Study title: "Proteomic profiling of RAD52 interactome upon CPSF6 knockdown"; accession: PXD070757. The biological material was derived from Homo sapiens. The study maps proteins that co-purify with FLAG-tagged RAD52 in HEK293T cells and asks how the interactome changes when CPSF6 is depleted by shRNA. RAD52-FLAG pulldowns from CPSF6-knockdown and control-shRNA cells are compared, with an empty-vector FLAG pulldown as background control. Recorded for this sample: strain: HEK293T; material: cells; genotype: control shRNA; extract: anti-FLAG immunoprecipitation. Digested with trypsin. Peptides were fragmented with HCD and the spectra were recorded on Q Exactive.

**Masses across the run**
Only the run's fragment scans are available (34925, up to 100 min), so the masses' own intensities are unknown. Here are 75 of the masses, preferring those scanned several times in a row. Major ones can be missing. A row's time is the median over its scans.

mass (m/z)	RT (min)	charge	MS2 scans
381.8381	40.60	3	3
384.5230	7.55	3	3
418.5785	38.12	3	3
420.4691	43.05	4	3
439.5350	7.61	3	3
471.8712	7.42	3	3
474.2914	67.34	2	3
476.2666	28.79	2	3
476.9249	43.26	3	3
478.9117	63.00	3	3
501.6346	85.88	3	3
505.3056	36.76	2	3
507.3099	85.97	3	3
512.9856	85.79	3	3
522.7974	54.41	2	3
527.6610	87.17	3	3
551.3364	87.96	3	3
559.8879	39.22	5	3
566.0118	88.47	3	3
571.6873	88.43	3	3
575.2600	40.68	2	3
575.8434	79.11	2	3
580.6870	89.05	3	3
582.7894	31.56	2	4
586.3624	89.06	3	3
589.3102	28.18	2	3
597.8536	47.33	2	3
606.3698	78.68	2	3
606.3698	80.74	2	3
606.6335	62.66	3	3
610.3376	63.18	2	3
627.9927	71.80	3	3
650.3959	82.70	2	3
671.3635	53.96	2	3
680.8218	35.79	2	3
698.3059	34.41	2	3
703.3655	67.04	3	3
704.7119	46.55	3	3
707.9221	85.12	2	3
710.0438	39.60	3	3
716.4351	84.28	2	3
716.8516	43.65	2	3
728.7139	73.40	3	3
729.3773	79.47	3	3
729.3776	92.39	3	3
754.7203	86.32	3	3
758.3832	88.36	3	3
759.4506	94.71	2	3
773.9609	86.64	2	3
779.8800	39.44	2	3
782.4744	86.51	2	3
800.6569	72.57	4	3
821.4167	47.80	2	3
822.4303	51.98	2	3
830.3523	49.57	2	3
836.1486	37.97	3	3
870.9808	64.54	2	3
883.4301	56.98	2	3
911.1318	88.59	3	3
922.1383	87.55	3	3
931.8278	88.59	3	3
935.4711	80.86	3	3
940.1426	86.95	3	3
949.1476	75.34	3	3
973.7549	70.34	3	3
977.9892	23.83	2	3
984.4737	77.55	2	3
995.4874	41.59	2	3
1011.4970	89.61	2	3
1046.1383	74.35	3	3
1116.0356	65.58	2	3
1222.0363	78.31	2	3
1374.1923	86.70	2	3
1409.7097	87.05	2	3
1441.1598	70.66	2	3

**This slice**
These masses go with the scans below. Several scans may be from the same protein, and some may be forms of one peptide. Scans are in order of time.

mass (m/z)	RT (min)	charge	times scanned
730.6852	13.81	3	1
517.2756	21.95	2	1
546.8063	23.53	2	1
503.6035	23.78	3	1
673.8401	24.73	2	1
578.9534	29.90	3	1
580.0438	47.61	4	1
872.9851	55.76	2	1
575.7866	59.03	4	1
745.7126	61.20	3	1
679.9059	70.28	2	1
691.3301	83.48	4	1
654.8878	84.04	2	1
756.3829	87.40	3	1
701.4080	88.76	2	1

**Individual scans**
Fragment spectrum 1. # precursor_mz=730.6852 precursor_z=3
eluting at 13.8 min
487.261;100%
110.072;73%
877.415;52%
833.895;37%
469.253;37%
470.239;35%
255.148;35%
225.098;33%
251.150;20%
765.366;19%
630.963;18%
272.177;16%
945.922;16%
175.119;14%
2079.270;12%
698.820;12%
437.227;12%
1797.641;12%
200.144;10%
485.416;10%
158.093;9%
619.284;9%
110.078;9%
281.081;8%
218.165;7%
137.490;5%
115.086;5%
Annotation: y1 +R (175.119), y4 +QPS (487.261), y15^2 (765.366), y16^2 +H (833.895), y17^2 +S (877.415), y18^3 +H (630.963), b3 +WLH (437.227), y1-17 (158.093), y4-18 (469.253), y4-17 (470.239), a2 (272.177), internal HS (225.098), internal LH (251.150), H immonium (110.072)
Candidate sequences:
1. WLHSHSGRPSATSSPDQPSR (confidence 90%)

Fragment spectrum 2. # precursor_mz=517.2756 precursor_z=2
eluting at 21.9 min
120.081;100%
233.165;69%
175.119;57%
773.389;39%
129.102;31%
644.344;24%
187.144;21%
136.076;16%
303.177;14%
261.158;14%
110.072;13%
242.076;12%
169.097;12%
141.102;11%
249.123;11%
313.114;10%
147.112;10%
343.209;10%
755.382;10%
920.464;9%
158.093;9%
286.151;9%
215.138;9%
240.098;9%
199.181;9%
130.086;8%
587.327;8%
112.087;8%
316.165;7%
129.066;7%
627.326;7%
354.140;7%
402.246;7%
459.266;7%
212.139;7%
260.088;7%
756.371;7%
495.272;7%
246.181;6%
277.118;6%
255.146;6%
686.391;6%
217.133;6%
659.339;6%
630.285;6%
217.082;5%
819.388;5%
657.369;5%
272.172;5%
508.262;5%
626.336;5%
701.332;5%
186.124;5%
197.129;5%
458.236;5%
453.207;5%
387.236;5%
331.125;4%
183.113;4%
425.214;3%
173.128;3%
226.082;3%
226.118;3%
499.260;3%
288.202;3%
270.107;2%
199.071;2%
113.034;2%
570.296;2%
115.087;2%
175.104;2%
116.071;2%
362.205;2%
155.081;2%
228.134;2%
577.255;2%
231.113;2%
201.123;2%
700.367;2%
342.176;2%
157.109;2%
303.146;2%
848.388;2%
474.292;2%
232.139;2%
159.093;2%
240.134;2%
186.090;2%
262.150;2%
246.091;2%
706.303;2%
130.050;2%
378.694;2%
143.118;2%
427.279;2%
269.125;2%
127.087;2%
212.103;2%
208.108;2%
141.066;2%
Annotation: y1 +R (175.119), y2 +Q (303.177), y3 +V (402.246), y5 +QN (644.344), y6 +E (773.389), y7 +F (920.464), b2 +LF (261.158), y1-18 (157.109), y1-17 (158.093), y2-17 (286.151), y4-17 (499.260), y5-17 (627.326), y6-18 (755.382), a2 (233.165), a3 (362.205), internal VQ (228.134), internal FE-28 (249.123), internal FE (277.118), internal QNV (342.176), R-17 immonium (112.087), F immonium (120.081)
Candidate sequences:
1. LFEQNVQR (confidence 90%)

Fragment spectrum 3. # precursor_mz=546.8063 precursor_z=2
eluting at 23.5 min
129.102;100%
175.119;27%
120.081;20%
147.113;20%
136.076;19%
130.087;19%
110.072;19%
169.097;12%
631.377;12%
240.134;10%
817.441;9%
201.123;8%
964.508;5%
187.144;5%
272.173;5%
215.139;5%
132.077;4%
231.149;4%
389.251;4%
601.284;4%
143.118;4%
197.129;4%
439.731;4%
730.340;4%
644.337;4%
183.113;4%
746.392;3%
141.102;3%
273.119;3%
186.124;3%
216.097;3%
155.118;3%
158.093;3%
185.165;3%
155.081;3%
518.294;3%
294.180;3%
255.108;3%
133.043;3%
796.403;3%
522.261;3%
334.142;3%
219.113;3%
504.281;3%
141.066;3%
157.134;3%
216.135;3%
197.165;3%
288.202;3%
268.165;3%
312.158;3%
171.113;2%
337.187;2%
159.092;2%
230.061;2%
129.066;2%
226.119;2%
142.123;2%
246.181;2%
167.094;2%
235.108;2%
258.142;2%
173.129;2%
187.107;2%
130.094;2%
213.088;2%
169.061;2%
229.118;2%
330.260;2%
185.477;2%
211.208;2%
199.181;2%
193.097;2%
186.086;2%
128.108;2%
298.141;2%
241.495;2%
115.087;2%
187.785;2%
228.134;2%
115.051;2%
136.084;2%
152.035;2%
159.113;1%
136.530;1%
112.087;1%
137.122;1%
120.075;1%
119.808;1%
Annotation: y1 +K (147.113), y2 +V (246.181), y5 +GNT (518.294), y6 +I (631.377), y8 +AD (817.441), y9 +F (964.508), y1-18 (129.102), y1-17 (130.087), F immonium (120.081)
Candidate sequences:
1. KFADIGNTVK (confidence 99%)

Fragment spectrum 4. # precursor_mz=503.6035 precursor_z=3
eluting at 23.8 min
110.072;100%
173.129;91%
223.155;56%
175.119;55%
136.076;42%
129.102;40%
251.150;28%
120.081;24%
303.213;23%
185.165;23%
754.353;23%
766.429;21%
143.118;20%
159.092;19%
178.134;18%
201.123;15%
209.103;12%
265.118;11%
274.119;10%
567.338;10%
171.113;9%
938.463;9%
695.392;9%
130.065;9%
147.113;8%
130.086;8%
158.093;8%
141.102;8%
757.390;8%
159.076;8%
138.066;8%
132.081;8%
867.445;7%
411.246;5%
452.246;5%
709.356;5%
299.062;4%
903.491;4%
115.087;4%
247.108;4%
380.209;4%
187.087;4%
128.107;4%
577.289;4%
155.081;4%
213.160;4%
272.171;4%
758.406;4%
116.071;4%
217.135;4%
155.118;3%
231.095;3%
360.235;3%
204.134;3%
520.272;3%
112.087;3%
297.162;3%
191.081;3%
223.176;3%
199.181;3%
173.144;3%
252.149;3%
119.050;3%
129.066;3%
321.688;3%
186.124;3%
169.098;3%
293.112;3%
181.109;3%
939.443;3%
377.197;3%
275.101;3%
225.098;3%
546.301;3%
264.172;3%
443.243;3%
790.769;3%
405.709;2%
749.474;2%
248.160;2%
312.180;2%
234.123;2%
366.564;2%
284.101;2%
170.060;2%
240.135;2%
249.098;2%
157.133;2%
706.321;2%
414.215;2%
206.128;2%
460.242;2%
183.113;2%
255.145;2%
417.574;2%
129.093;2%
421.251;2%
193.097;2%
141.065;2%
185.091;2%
Annotation: y1 +R (175.119), y2 +H (312.180), y3 +V (411.246), y3^2 (206.128), y5 +GV (567.338), y6 +Q (695.392), y7 +A (766.429), y8 +H (903.491), y8^2 (452.246), b2 +TV (201.123), y1-17 (158.093), b2-18 (183.113), a2 (173.129), internal YLH (414.215), H immonium (110.072), R-17 immonium (112.087), Y immonium (136.076)
Candidate sequences:
1. TVEYLHAQGVVHR (confidence 99%)

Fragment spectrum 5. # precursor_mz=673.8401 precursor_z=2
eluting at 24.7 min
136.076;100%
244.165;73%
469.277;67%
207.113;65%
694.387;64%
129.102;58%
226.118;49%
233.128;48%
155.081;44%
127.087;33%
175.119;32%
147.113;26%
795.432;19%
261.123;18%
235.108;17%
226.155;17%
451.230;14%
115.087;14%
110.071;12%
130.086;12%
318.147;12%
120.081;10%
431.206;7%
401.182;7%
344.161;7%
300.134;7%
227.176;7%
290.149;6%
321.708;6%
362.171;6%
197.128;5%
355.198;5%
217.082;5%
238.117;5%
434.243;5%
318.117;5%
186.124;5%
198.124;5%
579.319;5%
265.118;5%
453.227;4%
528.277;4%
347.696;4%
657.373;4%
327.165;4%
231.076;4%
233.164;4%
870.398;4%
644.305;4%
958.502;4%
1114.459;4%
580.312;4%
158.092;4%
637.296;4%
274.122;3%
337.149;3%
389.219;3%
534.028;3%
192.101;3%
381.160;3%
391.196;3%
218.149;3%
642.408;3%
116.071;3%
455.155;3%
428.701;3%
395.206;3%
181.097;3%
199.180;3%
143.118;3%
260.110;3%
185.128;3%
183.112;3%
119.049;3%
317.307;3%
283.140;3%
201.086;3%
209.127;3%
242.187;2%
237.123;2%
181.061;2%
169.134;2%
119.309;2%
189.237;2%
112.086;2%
Annotation: y1 +K (147.113), y2 +P (244.165), y4 +PQ (469.277), y6 +PQ (694.387), y6^2 (347.696), y7 +T (795.432), y8 +Y (958.502), y9^2 +P (528.277), b2 +AY (235.108), y1-18 (129.102), y1-17 (130.086), y2-18 (226.155), y3-17 (355.198), y5-17 (580.312), y7-18^2 (389.219), b3-18 (274.122), a2 (207.113), internal GP-28 (127.087), internal GP (155.081), internal PQ-28 (198.124), internal PQ (226.118), internal PY-28 (233.128), internal YT-28 (237.123), internal PY (261.123), internal YT (265.118), internal YGP (318.147), internal TPQ (327.165), internal PYT-18 (344.161), internal PYT (362.171), internal PQPQ (451.230), Y immonium (136.076)
Candidate sequences:
1. AYGPYTPQPQPK (confidence 99%)

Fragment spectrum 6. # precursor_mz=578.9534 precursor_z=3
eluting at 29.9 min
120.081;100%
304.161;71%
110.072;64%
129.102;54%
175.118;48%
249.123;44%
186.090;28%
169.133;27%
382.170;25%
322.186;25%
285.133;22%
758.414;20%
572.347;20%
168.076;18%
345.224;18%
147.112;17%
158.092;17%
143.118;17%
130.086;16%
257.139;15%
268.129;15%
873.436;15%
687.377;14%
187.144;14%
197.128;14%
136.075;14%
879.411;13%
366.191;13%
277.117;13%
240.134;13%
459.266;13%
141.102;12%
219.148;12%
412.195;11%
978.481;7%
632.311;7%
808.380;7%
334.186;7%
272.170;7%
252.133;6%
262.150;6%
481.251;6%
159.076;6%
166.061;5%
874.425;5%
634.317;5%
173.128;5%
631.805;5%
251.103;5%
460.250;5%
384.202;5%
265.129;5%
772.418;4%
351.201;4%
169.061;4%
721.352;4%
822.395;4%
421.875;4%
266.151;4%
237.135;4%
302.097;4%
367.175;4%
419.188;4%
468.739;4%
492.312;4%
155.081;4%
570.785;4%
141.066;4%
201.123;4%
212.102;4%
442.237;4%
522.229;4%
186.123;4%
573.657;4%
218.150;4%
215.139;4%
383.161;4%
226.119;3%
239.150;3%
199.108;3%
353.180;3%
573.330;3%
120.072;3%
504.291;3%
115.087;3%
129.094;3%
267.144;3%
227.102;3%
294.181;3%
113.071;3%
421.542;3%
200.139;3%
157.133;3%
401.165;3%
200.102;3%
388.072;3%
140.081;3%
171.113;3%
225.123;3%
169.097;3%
Annotation: y1 +R (175.118), y2 +E (304.161), y3 +D (419.188), y5 +SK (634.317), y6 +S (721.352), y7 +S (808.380), y8 +A (879.411), y9 +V (978.481), y11^2 +HF (631.805), b2 +FE (277.117), y1-17 (158.092), a2 (249.123), internal PVH (334.186), internal VHF (384.202), internal PVHF (481.251), H immonium (110.072), F immonium (120.081), y11^2+i (632.311)
Candidate sequences:
1. FEPVHFVASSSKDER (confidence 99%)

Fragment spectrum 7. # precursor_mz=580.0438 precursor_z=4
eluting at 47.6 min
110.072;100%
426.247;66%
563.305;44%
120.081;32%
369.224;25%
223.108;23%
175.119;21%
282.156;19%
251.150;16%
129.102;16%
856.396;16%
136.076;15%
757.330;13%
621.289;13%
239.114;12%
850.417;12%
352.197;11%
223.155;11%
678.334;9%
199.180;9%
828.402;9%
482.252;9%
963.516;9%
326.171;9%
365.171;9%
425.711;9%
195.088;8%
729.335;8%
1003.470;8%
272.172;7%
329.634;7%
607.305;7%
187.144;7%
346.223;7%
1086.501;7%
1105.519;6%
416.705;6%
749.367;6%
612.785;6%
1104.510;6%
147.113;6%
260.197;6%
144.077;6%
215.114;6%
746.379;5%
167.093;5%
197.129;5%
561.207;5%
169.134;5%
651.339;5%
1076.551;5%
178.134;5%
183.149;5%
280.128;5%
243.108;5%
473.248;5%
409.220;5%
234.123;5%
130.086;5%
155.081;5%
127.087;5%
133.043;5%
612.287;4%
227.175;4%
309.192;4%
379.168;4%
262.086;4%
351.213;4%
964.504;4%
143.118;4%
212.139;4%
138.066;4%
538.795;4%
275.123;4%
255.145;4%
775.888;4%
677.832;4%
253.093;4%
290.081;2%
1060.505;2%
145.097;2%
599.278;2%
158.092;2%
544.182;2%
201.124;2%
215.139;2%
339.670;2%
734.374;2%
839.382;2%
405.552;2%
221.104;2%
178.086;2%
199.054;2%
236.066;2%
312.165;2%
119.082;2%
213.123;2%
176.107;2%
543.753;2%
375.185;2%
Annotation: y1 +R (175.119), y2 +P (272.172), y3 +P (369.224), y4 +G (426.247), y5 +H (563.305), y5^2 (282.156), y6 +D (678.334), y6^2 (339.670), y7 +A (749.367), y7^2 (375.185), y8 +T (850.417), y8^2 (425.711), y9^2 +L (482.252), y10^2 +L (538.795), b2 +C[+57.0215]E (290.081), b4 +DR (561.207), b5^2 +P (329.634), b6 +V (757.330), b6^2 (379.168), b7 +V (856.396), b8 +F (1003.470), b9 +T (1104.510), b10^2 +H (621.289), b11^2 +L (677.832), b12^2 +L (734.374), y1-17 (158.092), y2-17 (255.145), y3-18 (351.213), y3-17 (352.197), y4-17 (409.220), y8-18^2 (416.705), y9-18^2 (473.248), b4-17 (544.182), b9-18 (1086.501), b9-18^2 (543.753), b10-18^2 (612.287), b13-18^2 (775.888), a1 (133.043), a2 (262.086), a6 (729.335), a7 (828.402), internal GP-28 (127.087), internal GP (155.081), internal HG-28 (167.093), internal PV-28 (169.134), internal LT-28 (187.144), internal HG (195.088), internal PV (197.129), internal LL-28 (199.180), internal LT (215.139), internal TH-18 (221.104), internal HL-28 (223.155), internal LL (227.175), internal TH (239.114), internal HL (251.150), internal DH (253.093), H immonium (110.072), F immonium (120.081), b10-18^2+i (612.785), b9+i (1105.519)
Candidate sequences:
1. C[+57.0215]EDRPVVFTHLLTADHGPPR (confidence 99%)

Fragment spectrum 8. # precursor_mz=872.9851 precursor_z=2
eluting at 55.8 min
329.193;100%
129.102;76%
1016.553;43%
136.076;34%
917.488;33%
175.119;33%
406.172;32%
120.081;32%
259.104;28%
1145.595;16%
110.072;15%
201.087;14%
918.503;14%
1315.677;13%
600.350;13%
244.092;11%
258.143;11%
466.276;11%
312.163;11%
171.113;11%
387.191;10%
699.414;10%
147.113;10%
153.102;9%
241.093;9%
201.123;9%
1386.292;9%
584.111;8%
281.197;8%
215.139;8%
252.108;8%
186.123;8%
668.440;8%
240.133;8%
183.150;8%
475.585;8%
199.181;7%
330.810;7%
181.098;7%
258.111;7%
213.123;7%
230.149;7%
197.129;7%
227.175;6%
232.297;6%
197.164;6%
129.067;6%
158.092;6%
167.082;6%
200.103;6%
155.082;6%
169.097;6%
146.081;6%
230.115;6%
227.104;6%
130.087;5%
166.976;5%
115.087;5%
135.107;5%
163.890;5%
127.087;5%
Annotation: y1 +R (175.119), y3 +PG (329.193), y6 +TAV (600.350), y7 +V (699.414), y9 +SM (917.488), y10 +V (1016.553), y11 +E (1145.595), b2 +KT (230.149), y1-17 (158.092), y3-17 (312.163), b2-17 (213.123), internal LSG-18 (240.133), internal LSG (258.143)
Candidate sequences:
1. KTLSGLEVSMVTAVPGR (confidence 99%)

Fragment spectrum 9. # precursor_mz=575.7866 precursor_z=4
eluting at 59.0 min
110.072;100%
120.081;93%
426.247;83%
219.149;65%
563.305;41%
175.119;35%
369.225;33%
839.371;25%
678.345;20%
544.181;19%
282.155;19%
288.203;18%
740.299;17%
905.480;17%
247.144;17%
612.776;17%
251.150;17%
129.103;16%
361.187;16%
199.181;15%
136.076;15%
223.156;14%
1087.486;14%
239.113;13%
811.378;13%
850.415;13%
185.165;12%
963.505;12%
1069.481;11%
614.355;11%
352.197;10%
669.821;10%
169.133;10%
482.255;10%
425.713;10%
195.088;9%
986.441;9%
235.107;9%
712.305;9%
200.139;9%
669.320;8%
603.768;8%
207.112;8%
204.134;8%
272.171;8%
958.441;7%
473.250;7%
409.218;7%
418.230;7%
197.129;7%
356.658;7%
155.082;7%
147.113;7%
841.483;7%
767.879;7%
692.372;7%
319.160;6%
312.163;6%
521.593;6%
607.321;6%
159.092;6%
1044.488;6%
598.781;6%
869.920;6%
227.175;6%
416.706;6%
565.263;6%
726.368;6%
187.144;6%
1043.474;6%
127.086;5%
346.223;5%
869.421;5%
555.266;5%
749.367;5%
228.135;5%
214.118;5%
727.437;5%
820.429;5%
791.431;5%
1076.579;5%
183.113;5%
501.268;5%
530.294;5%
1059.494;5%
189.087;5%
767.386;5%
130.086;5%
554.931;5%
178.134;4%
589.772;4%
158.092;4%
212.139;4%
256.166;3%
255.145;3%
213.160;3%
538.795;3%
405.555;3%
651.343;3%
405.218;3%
Against scan 7, this peptide measures about 17.03 Da lighter. The peaks in common include that scan's y4, y5, y5^2, y7, y8, y8^2, y9^2 and y10^2. Moved by the same mass: scan 7's b4 to 544.181, b6 to 740.299, b7 to 839.371, b8 to 986.441, b9 to 1087.486.
Annotation: y1 +R (175.119), y2 +P (272.171), y3 +P (369.225), y4 +G (426.247), y5 +H (563.305), y5^2 (282.155), y7 +AD (749.367), y8 +T (850.415), y8^2 (425.713), y9 +L (963.505), y9^2 (482.255), y10 +L (1076.579), y10^2 (538.795), y11^2 +H (607.321), y11^3 (405.218), b4 (544.181), b6 +PV (740.299), b7 +V (839.371), b8 +F (986.441), b9 +T (1087.486), b10^2 +H (612.776), b11^2 +L (669.320), b15^2 (869.421), y1-17 (158.092), y2-17 (255.145), y3-17 (352.197), y4-17 (409.218), y8-18^2 (416.706), y9-18^2 (473.250), b9-18 (1069.481), b10-18^2 (603.768), b13-18^2 (767.386), b13-17^2 (767.879), a6 (712.305), a7 (811.378), a8 (958.441), a9 (1059.494), internal GP-28 (127.086), internal GP (155.082), internal PV-28 (169.133), internal HG (195.088), internal PV (197.129), internal LL-28 (199.181), internal VF-28 (219.149), internal HL-28 (223.156), internal LL (227.175), internal TH (239.113), internal VF (247.144), internal HL (251.150), H immonium (110.072), F immonium (120.081), y11^3+i (405.555), b11^2+i (669.821), b15^2+i (869.920)
Candidate sequences:
1. C[+39.9949]EDRPVVFTHLLTADHGPPR (confidence 70%)

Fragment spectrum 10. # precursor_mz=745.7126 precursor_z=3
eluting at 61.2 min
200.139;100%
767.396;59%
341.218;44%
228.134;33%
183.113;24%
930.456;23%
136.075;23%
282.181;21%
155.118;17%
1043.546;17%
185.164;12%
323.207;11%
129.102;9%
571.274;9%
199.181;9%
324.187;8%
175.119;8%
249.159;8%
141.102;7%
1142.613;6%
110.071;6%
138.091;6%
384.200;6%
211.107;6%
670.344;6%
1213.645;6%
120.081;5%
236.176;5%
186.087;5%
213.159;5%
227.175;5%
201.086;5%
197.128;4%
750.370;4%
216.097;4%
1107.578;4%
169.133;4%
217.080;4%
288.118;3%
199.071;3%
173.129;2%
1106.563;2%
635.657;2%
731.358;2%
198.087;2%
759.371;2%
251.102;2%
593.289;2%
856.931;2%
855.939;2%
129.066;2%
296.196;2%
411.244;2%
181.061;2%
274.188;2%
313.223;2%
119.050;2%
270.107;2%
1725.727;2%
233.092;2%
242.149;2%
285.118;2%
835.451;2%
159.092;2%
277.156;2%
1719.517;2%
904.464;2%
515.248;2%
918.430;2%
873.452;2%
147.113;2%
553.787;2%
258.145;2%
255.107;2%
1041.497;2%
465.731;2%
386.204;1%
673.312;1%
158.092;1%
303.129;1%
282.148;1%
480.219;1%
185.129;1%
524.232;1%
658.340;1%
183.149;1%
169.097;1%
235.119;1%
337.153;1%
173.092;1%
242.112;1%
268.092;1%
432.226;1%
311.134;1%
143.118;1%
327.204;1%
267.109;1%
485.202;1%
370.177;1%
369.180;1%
Annotation: y1 +R (175.119), y2 +V (274.188), y3 +H (411.244), y4 +C[+57.0215] (571.274), y5 +V (670.344), y6 +P (767.396), y6^2 (384.200), y7 +Y (930.456), y7^2 (465.731), y8 +L (1043.546), y9 +V (1142.613), y10 +A (1213.645), b2 +NL (228.134), b3 +L (341.218), y1-17 (158.092), y6-17 (750.370), b2-17 (211.107), b3-18 (323.207), b3-17 (324.187), a2 (200.139), a3 (313.223), internal PV-28 (169.133), internal EA-28 (173.092), internal VL-28 (185.164), internal PV (197.128), internal SQ-18 (198.087), internal SE-18 (199.071), internal LL-28 (199.181), internal EA (201.086), internal VL (213.159), internal SQ (216.097), internal SE (217.080), internal LL (227.175), internal YS-18 (233.092), internal LY-28 (249.159), internal YS (251.102), internal SEA-18 (270.107), internal LY (277.156), internal SSQ-18 (285.118), internal SEA (288.118), internal SSQ (303.129), internal PVC[+57.0215]HV (593.289), H immonium (110.071), Y immonium (136.075)
Candidate sequences:
1. NLLYSSQSEAVLYPVC[+57.0215]HVR (confidence 99%)

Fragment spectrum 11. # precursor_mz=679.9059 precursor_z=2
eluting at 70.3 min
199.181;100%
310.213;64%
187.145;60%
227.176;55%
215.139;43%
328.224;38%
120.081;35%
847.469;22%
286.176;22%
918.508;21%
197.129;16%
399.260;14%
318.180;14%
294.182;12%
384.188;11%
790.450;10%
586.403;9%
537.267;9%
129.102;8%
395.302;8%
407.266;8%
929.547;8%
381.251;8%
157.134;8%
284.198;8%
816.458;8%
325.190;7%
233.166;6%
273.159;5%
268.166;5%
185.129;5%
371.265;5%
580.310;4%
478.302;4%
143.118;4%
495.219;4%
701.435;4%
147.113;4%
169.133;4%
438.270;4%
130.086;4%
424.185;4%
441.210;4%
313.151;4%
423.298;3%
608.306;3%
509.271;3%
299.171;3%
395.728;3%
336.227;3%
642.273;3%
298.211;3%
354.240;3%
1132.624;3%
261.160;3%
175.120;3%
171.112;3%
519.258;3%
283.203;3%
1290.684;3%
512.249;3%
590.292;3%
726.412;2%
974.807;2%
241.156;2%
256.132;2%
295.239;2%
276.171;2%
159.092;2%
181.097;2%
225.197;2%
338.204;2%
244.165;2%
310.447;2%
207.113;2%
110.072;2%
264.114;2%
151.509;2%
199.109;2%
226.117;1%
Annotation: y1 +K (147.113), y2 +F (294.182), y3 +I (407.266), y4 +A (478.302), y7 +PTN (790.450), y7^2 (395.728), y8 +G (847.469), y9 +A (918.508), b2 +II (227.176), b3 +T (328.224), y1-18 (129.102), y1-17 (130.086), y2-18 (276.171), b3-18 (310.213), b4-18 (423.298), a2 (199.181), internal LA-28 (157.134), internal PT-18 (181.097), internal LA (185.129), internal IT-28 (187.145), internal IT-18 (197.129), internal PT (199.109), internal IT (215.139), internal AGP (226.117), internal IF-28 (233.166), internal GPT (256.132), internal IF (261.160), internal TLA-18 (268.166), internal TLA (286.176), internal NAI (299.171), internal PTN (313.151), internal PTNA (384.188), internal ITLA (399.260), F immonium (120.081)
Candidate sequences:
1. IITLAGPTNAIFK (confidence 99%)
Apparently also in the isolation window: GLFIIDDKGILR [z=2] - b2 (171.112), y1 (175.120), b3 (318.180), y5 (586.403), y6 (701.435), y7 (816.458), y8 (929.547)

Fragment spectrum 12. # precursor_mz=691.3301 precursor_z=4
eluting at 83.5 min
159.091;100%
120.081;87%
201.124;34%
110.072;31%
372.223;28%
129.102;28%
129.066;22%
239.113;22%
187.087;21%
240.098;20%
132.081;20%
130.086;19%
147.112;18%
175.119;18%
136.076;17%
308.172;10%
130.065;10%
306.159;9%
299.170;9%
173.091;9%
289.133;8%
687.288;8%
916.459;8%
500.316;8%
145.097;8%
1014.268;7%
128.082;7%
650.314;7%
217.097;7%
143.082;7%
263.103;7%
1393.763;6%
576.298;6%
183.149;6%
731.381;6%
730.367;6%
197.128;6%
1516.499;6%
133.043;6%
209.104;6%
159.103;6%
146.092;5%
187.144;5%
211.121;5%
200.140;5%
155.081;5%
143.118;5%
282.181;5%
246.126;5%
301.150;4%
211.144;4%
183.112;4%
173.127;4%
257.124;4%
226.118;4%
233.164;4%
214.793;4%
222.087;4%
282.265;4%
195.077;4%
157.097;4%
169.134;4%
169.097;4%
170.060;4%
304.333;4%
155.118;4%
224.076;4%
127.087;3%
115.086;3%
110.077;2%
Annotation: y1 +K (147.112), y4 +GPA (372.223), y5 +K (500.316), y6^2 +D (308.172), y7 +D (730.367), y8 +W (916.459), y8^3 (306.159), b2 +QQ (257.124), y1-18 (129.102), y1-17 (130.086), y2-18 (200.140), y2-17 (201.124), y6-18^2 (299.170), b2-18 (239.113), b2-17 (240.098), b5-18 (687.288), internal GP-28 (127.087), internal GP (155.081), internal PA (169.097), internal HA (209.104), internal GPA (226.118), internal FD (263.103), internal DKG (301.150), H immonium (110.072), F immonium (120.081), C(cam) immonium (133.043), W immonium (159.091)
Candidate sequences:
1. QQWFDLFSDVHAVC[+57.0215]LWDDKGPAK (confidence 90%)

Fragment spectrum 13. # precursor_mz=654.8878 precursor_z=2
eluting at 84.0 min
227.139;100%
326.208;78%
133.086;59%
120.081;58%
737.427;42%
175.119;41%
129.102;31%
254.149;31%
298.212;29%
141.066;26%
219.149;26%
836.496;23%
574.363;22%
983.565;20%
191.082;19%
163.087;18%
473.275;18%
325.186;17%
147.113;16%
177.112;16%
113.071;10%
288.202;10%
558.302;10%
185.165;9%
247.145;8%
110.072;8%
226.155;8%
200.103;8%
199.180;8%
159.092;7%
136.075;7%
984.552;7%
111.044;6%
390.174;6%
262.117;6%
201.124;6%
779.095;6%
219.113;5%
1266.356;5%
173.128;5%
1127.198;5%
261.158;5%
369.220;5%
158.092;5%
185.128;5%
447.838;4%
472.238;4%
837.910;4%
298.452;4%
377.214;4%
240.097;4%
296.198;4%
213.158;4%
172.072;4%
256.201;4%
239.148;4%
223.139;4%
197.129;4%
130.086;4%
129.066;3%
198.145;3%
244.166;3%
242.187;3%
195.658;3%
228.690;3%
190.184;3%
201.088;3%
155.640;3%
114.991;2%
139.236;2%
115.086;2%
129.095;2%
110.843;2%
Annotation: y1 +R (175.119), y5 (574.363), y6 +Y (737.427), y6^2 (369.220), y7 +V (836.496), y8 +F (983.565), b2 +[+42.0106]-AL (227.139), b3 +V (326.208), b4 +F (473.275), y1-17 (158.092), a3 (298.212), internal LV-28 (185.165), internal LV (213.158), internal VF-28 (219.149), internal LK (242.187), internal VF (247.145), F immonium (120.081), Y immonium (136.075)
Candidate sequences:
1. [+42.0106]-ALVFVYGTLKR (confidence 99%)

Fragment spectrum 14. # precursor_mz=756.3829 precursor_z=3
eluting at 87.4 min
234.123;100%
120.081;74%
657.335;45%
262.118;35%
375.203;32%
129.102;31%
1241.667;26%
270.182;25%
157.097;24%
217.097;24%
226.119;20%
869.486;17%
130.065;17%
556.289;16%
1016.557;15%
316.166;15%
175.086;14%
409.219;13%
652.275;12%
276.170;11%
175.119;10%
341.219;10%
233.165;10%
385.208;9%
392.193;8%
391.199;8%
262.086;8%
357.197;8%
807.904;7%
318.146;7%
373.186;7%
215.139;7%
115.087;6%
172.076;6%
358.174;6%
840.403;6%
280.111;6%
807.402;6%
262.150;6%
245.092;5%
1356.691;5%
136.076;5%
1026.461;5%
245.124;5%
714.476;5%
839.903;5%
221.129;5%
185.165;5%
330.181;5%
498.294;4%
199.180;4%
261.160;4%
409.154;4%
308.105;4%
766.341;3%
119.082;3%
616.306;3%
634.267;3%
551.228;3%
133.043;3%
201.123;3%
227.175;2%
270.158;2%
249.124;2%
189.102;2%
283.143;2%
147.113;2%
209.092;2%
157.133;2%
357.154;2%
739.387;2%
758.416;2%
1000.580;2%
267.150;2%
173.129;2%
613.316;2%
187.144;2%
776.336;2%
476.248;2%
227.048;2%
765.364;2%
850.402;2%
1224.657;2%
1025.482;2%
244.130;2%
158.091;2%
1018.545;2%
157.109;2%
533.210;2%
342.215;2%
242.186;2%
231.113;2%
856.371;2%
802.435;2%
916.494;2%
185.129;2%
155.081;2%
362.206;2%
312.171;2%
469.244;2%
Annotation: y1 +R (175.119), y2 +S (262.150), y3 +F (409.219), y4 +F (556.289), y5 +T (657.335), y7 +LV (869.486), y8 +F (1016.557), y10 +PQ (1241.667), y11 +D (1356.691), b2 +NF (262.118), b3 +I (375.203), b4 +T (476.248), b8 (1026.461), y1-18 (157.109), y1-17 (158.091), y2-17 (245.124), y3-17 (392.193), b2-17 (245.092), b3-17 (358.174), a2 (234.123), internal VT-28 (173.129), internal IT-28 (187.144), internal VT (201.123), internal IT (215.139), internal TF-28 (221.129), internal PQ (226.119), internal TF-18 (231.113), internal FI-28 (233.165), internal KD (244.130), internal TF (249.124), internal FI (261.160), internal TC[+57.0215] (262.086), internal FK (276.170), internal C[+57.0215]F-28 (280.111), internal C[+57.0215]F (308.105), internal FIT (362.206), internal PQF (373.186), internal FKD (391.199), internal TC[+57.0215]F (409.154), internal C[+57.0215]FKD (551.228), F immonium (120.081), C(cam) immonium (133.043)
Candidate sequences:
1. NFITC[+57.0215]FKDPQFLVTFFSR (confidence 99%)

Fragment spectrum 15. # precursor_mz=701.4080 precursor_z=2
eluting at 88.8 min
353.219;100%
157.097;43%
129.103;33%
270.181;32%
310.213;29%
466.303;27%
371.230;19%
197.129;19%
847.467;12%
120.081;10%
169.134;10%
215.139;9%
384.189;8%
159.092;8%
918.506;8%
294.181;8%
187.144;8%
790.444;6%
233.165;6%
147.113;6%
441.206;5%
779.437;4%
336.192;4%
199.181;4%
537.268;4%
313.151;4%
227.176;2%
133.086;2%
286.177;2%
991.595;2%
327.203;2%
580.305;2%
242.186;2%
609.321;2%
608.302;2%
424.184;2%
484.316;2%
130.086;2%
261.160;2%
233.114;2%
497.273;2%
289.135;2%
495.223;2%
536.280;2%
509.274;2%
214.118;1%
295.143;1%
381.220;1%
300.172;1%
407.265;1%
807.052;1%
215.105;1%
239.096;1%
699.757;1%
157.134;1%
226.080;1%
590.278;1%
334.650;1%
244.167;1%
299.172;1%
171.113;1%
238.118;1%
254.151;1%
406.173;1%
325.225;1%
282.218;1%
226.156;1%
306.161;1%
Relative to scan 11, the neutral mass is about 43.00 Da heavier. Shared peaks include that scan's y1, y2, y3, y7, y8 and y9. Moved by the same mass: that scan's b2 to 270.181, b3 to 371.230.
Annotation: y1 +K (147.113), y2 +F (294.181), y3 +I (407.265), y7 (790.444), y8 +G (847.467), y9 +A (918.506), b1 +[+43.0058]-I (157.097), b2 +I (270.181), b3 +T (371.230), b4 +L (484.316), y1-17 (130.086), b3-18 (353.219), b4-18 (466.303), a1 (129.103), a2 (242.186), internal IT-28 (187.144), internal IT-18 (197.129), internal IT (215.139), internal IF-28 (233.165), internal IF (261.160), internal TLA (286.177), internal PTN-18 (295.143), internal NAI (299.172), internal PTN (313.151), internal PTNA (384.189), internal PTNAI (497.273), F immonium (120.081)
Candidate sequences:
1. [+43.0058]-IITLAGPTNAIFK (confidence 90%)

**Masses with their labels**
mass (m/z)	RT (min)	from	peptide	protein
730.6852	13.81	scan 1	WLHSHSGRPSATSSPDQPSR	MTMR3
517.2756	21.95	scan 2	LFEQNVQR	UBE2M
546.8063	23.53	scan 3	KFADIGNTVK	UMPS
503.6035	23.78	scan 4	TVEYLHAQGVVHR	RPS6KA3
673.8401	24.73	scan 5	AYGPYTPQPQPK	FOXC1
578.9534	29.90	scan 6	FEPVHFVASSSKDER	NKRF
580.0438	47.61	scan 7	C[+57.0215]EDRPVVFTHLLTADHGPPR	C8orf82
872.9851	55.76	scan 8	KTLSGLEVSMVTAVPGR	GSR
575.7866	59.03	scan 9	C[+39.9949]EDRPVVFTHLLTADHGPPR (uncertain)	C8orf82, if the peptide is right
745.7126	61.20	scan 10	NLLYSSQSEAVLYPVC[+57.0215]HVR	MTMR3
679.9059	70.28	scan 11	IITLAGPTNAIFK	PCBP2
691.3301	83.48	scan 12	QQWFDLFSDVHAVC[+57.0215]LWDDKGPAK	CUL5
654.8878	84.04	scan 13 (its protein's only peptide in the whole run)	[+42.0106]-ALVFVYGTLKR	GGACT (rests on one peptide)
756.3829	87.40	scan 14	NFITC[+57.0215]FKDPQFLVTFFSR	C8orf82
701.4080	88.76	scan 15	[+43.0058]-IITLAGPTNAIFK	PCBP2

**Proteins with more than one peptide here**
- Scans 1 and 10: 2 peptides of Phosphatidylinositol-3,5-bisphosphate 3-phosphatase MTMR3 (MTMR3, Q13615). These scans cover residues 549-567 and 993-1012 of its 1198 residues.
- Scans 7 and 14: 2 peptides of UPF0598 protein C8orf82 (C8orf82, Q6P1X6). These scans cover residues 62-79 and 107-126 of its 216 residues. Scan 9 may belong here too.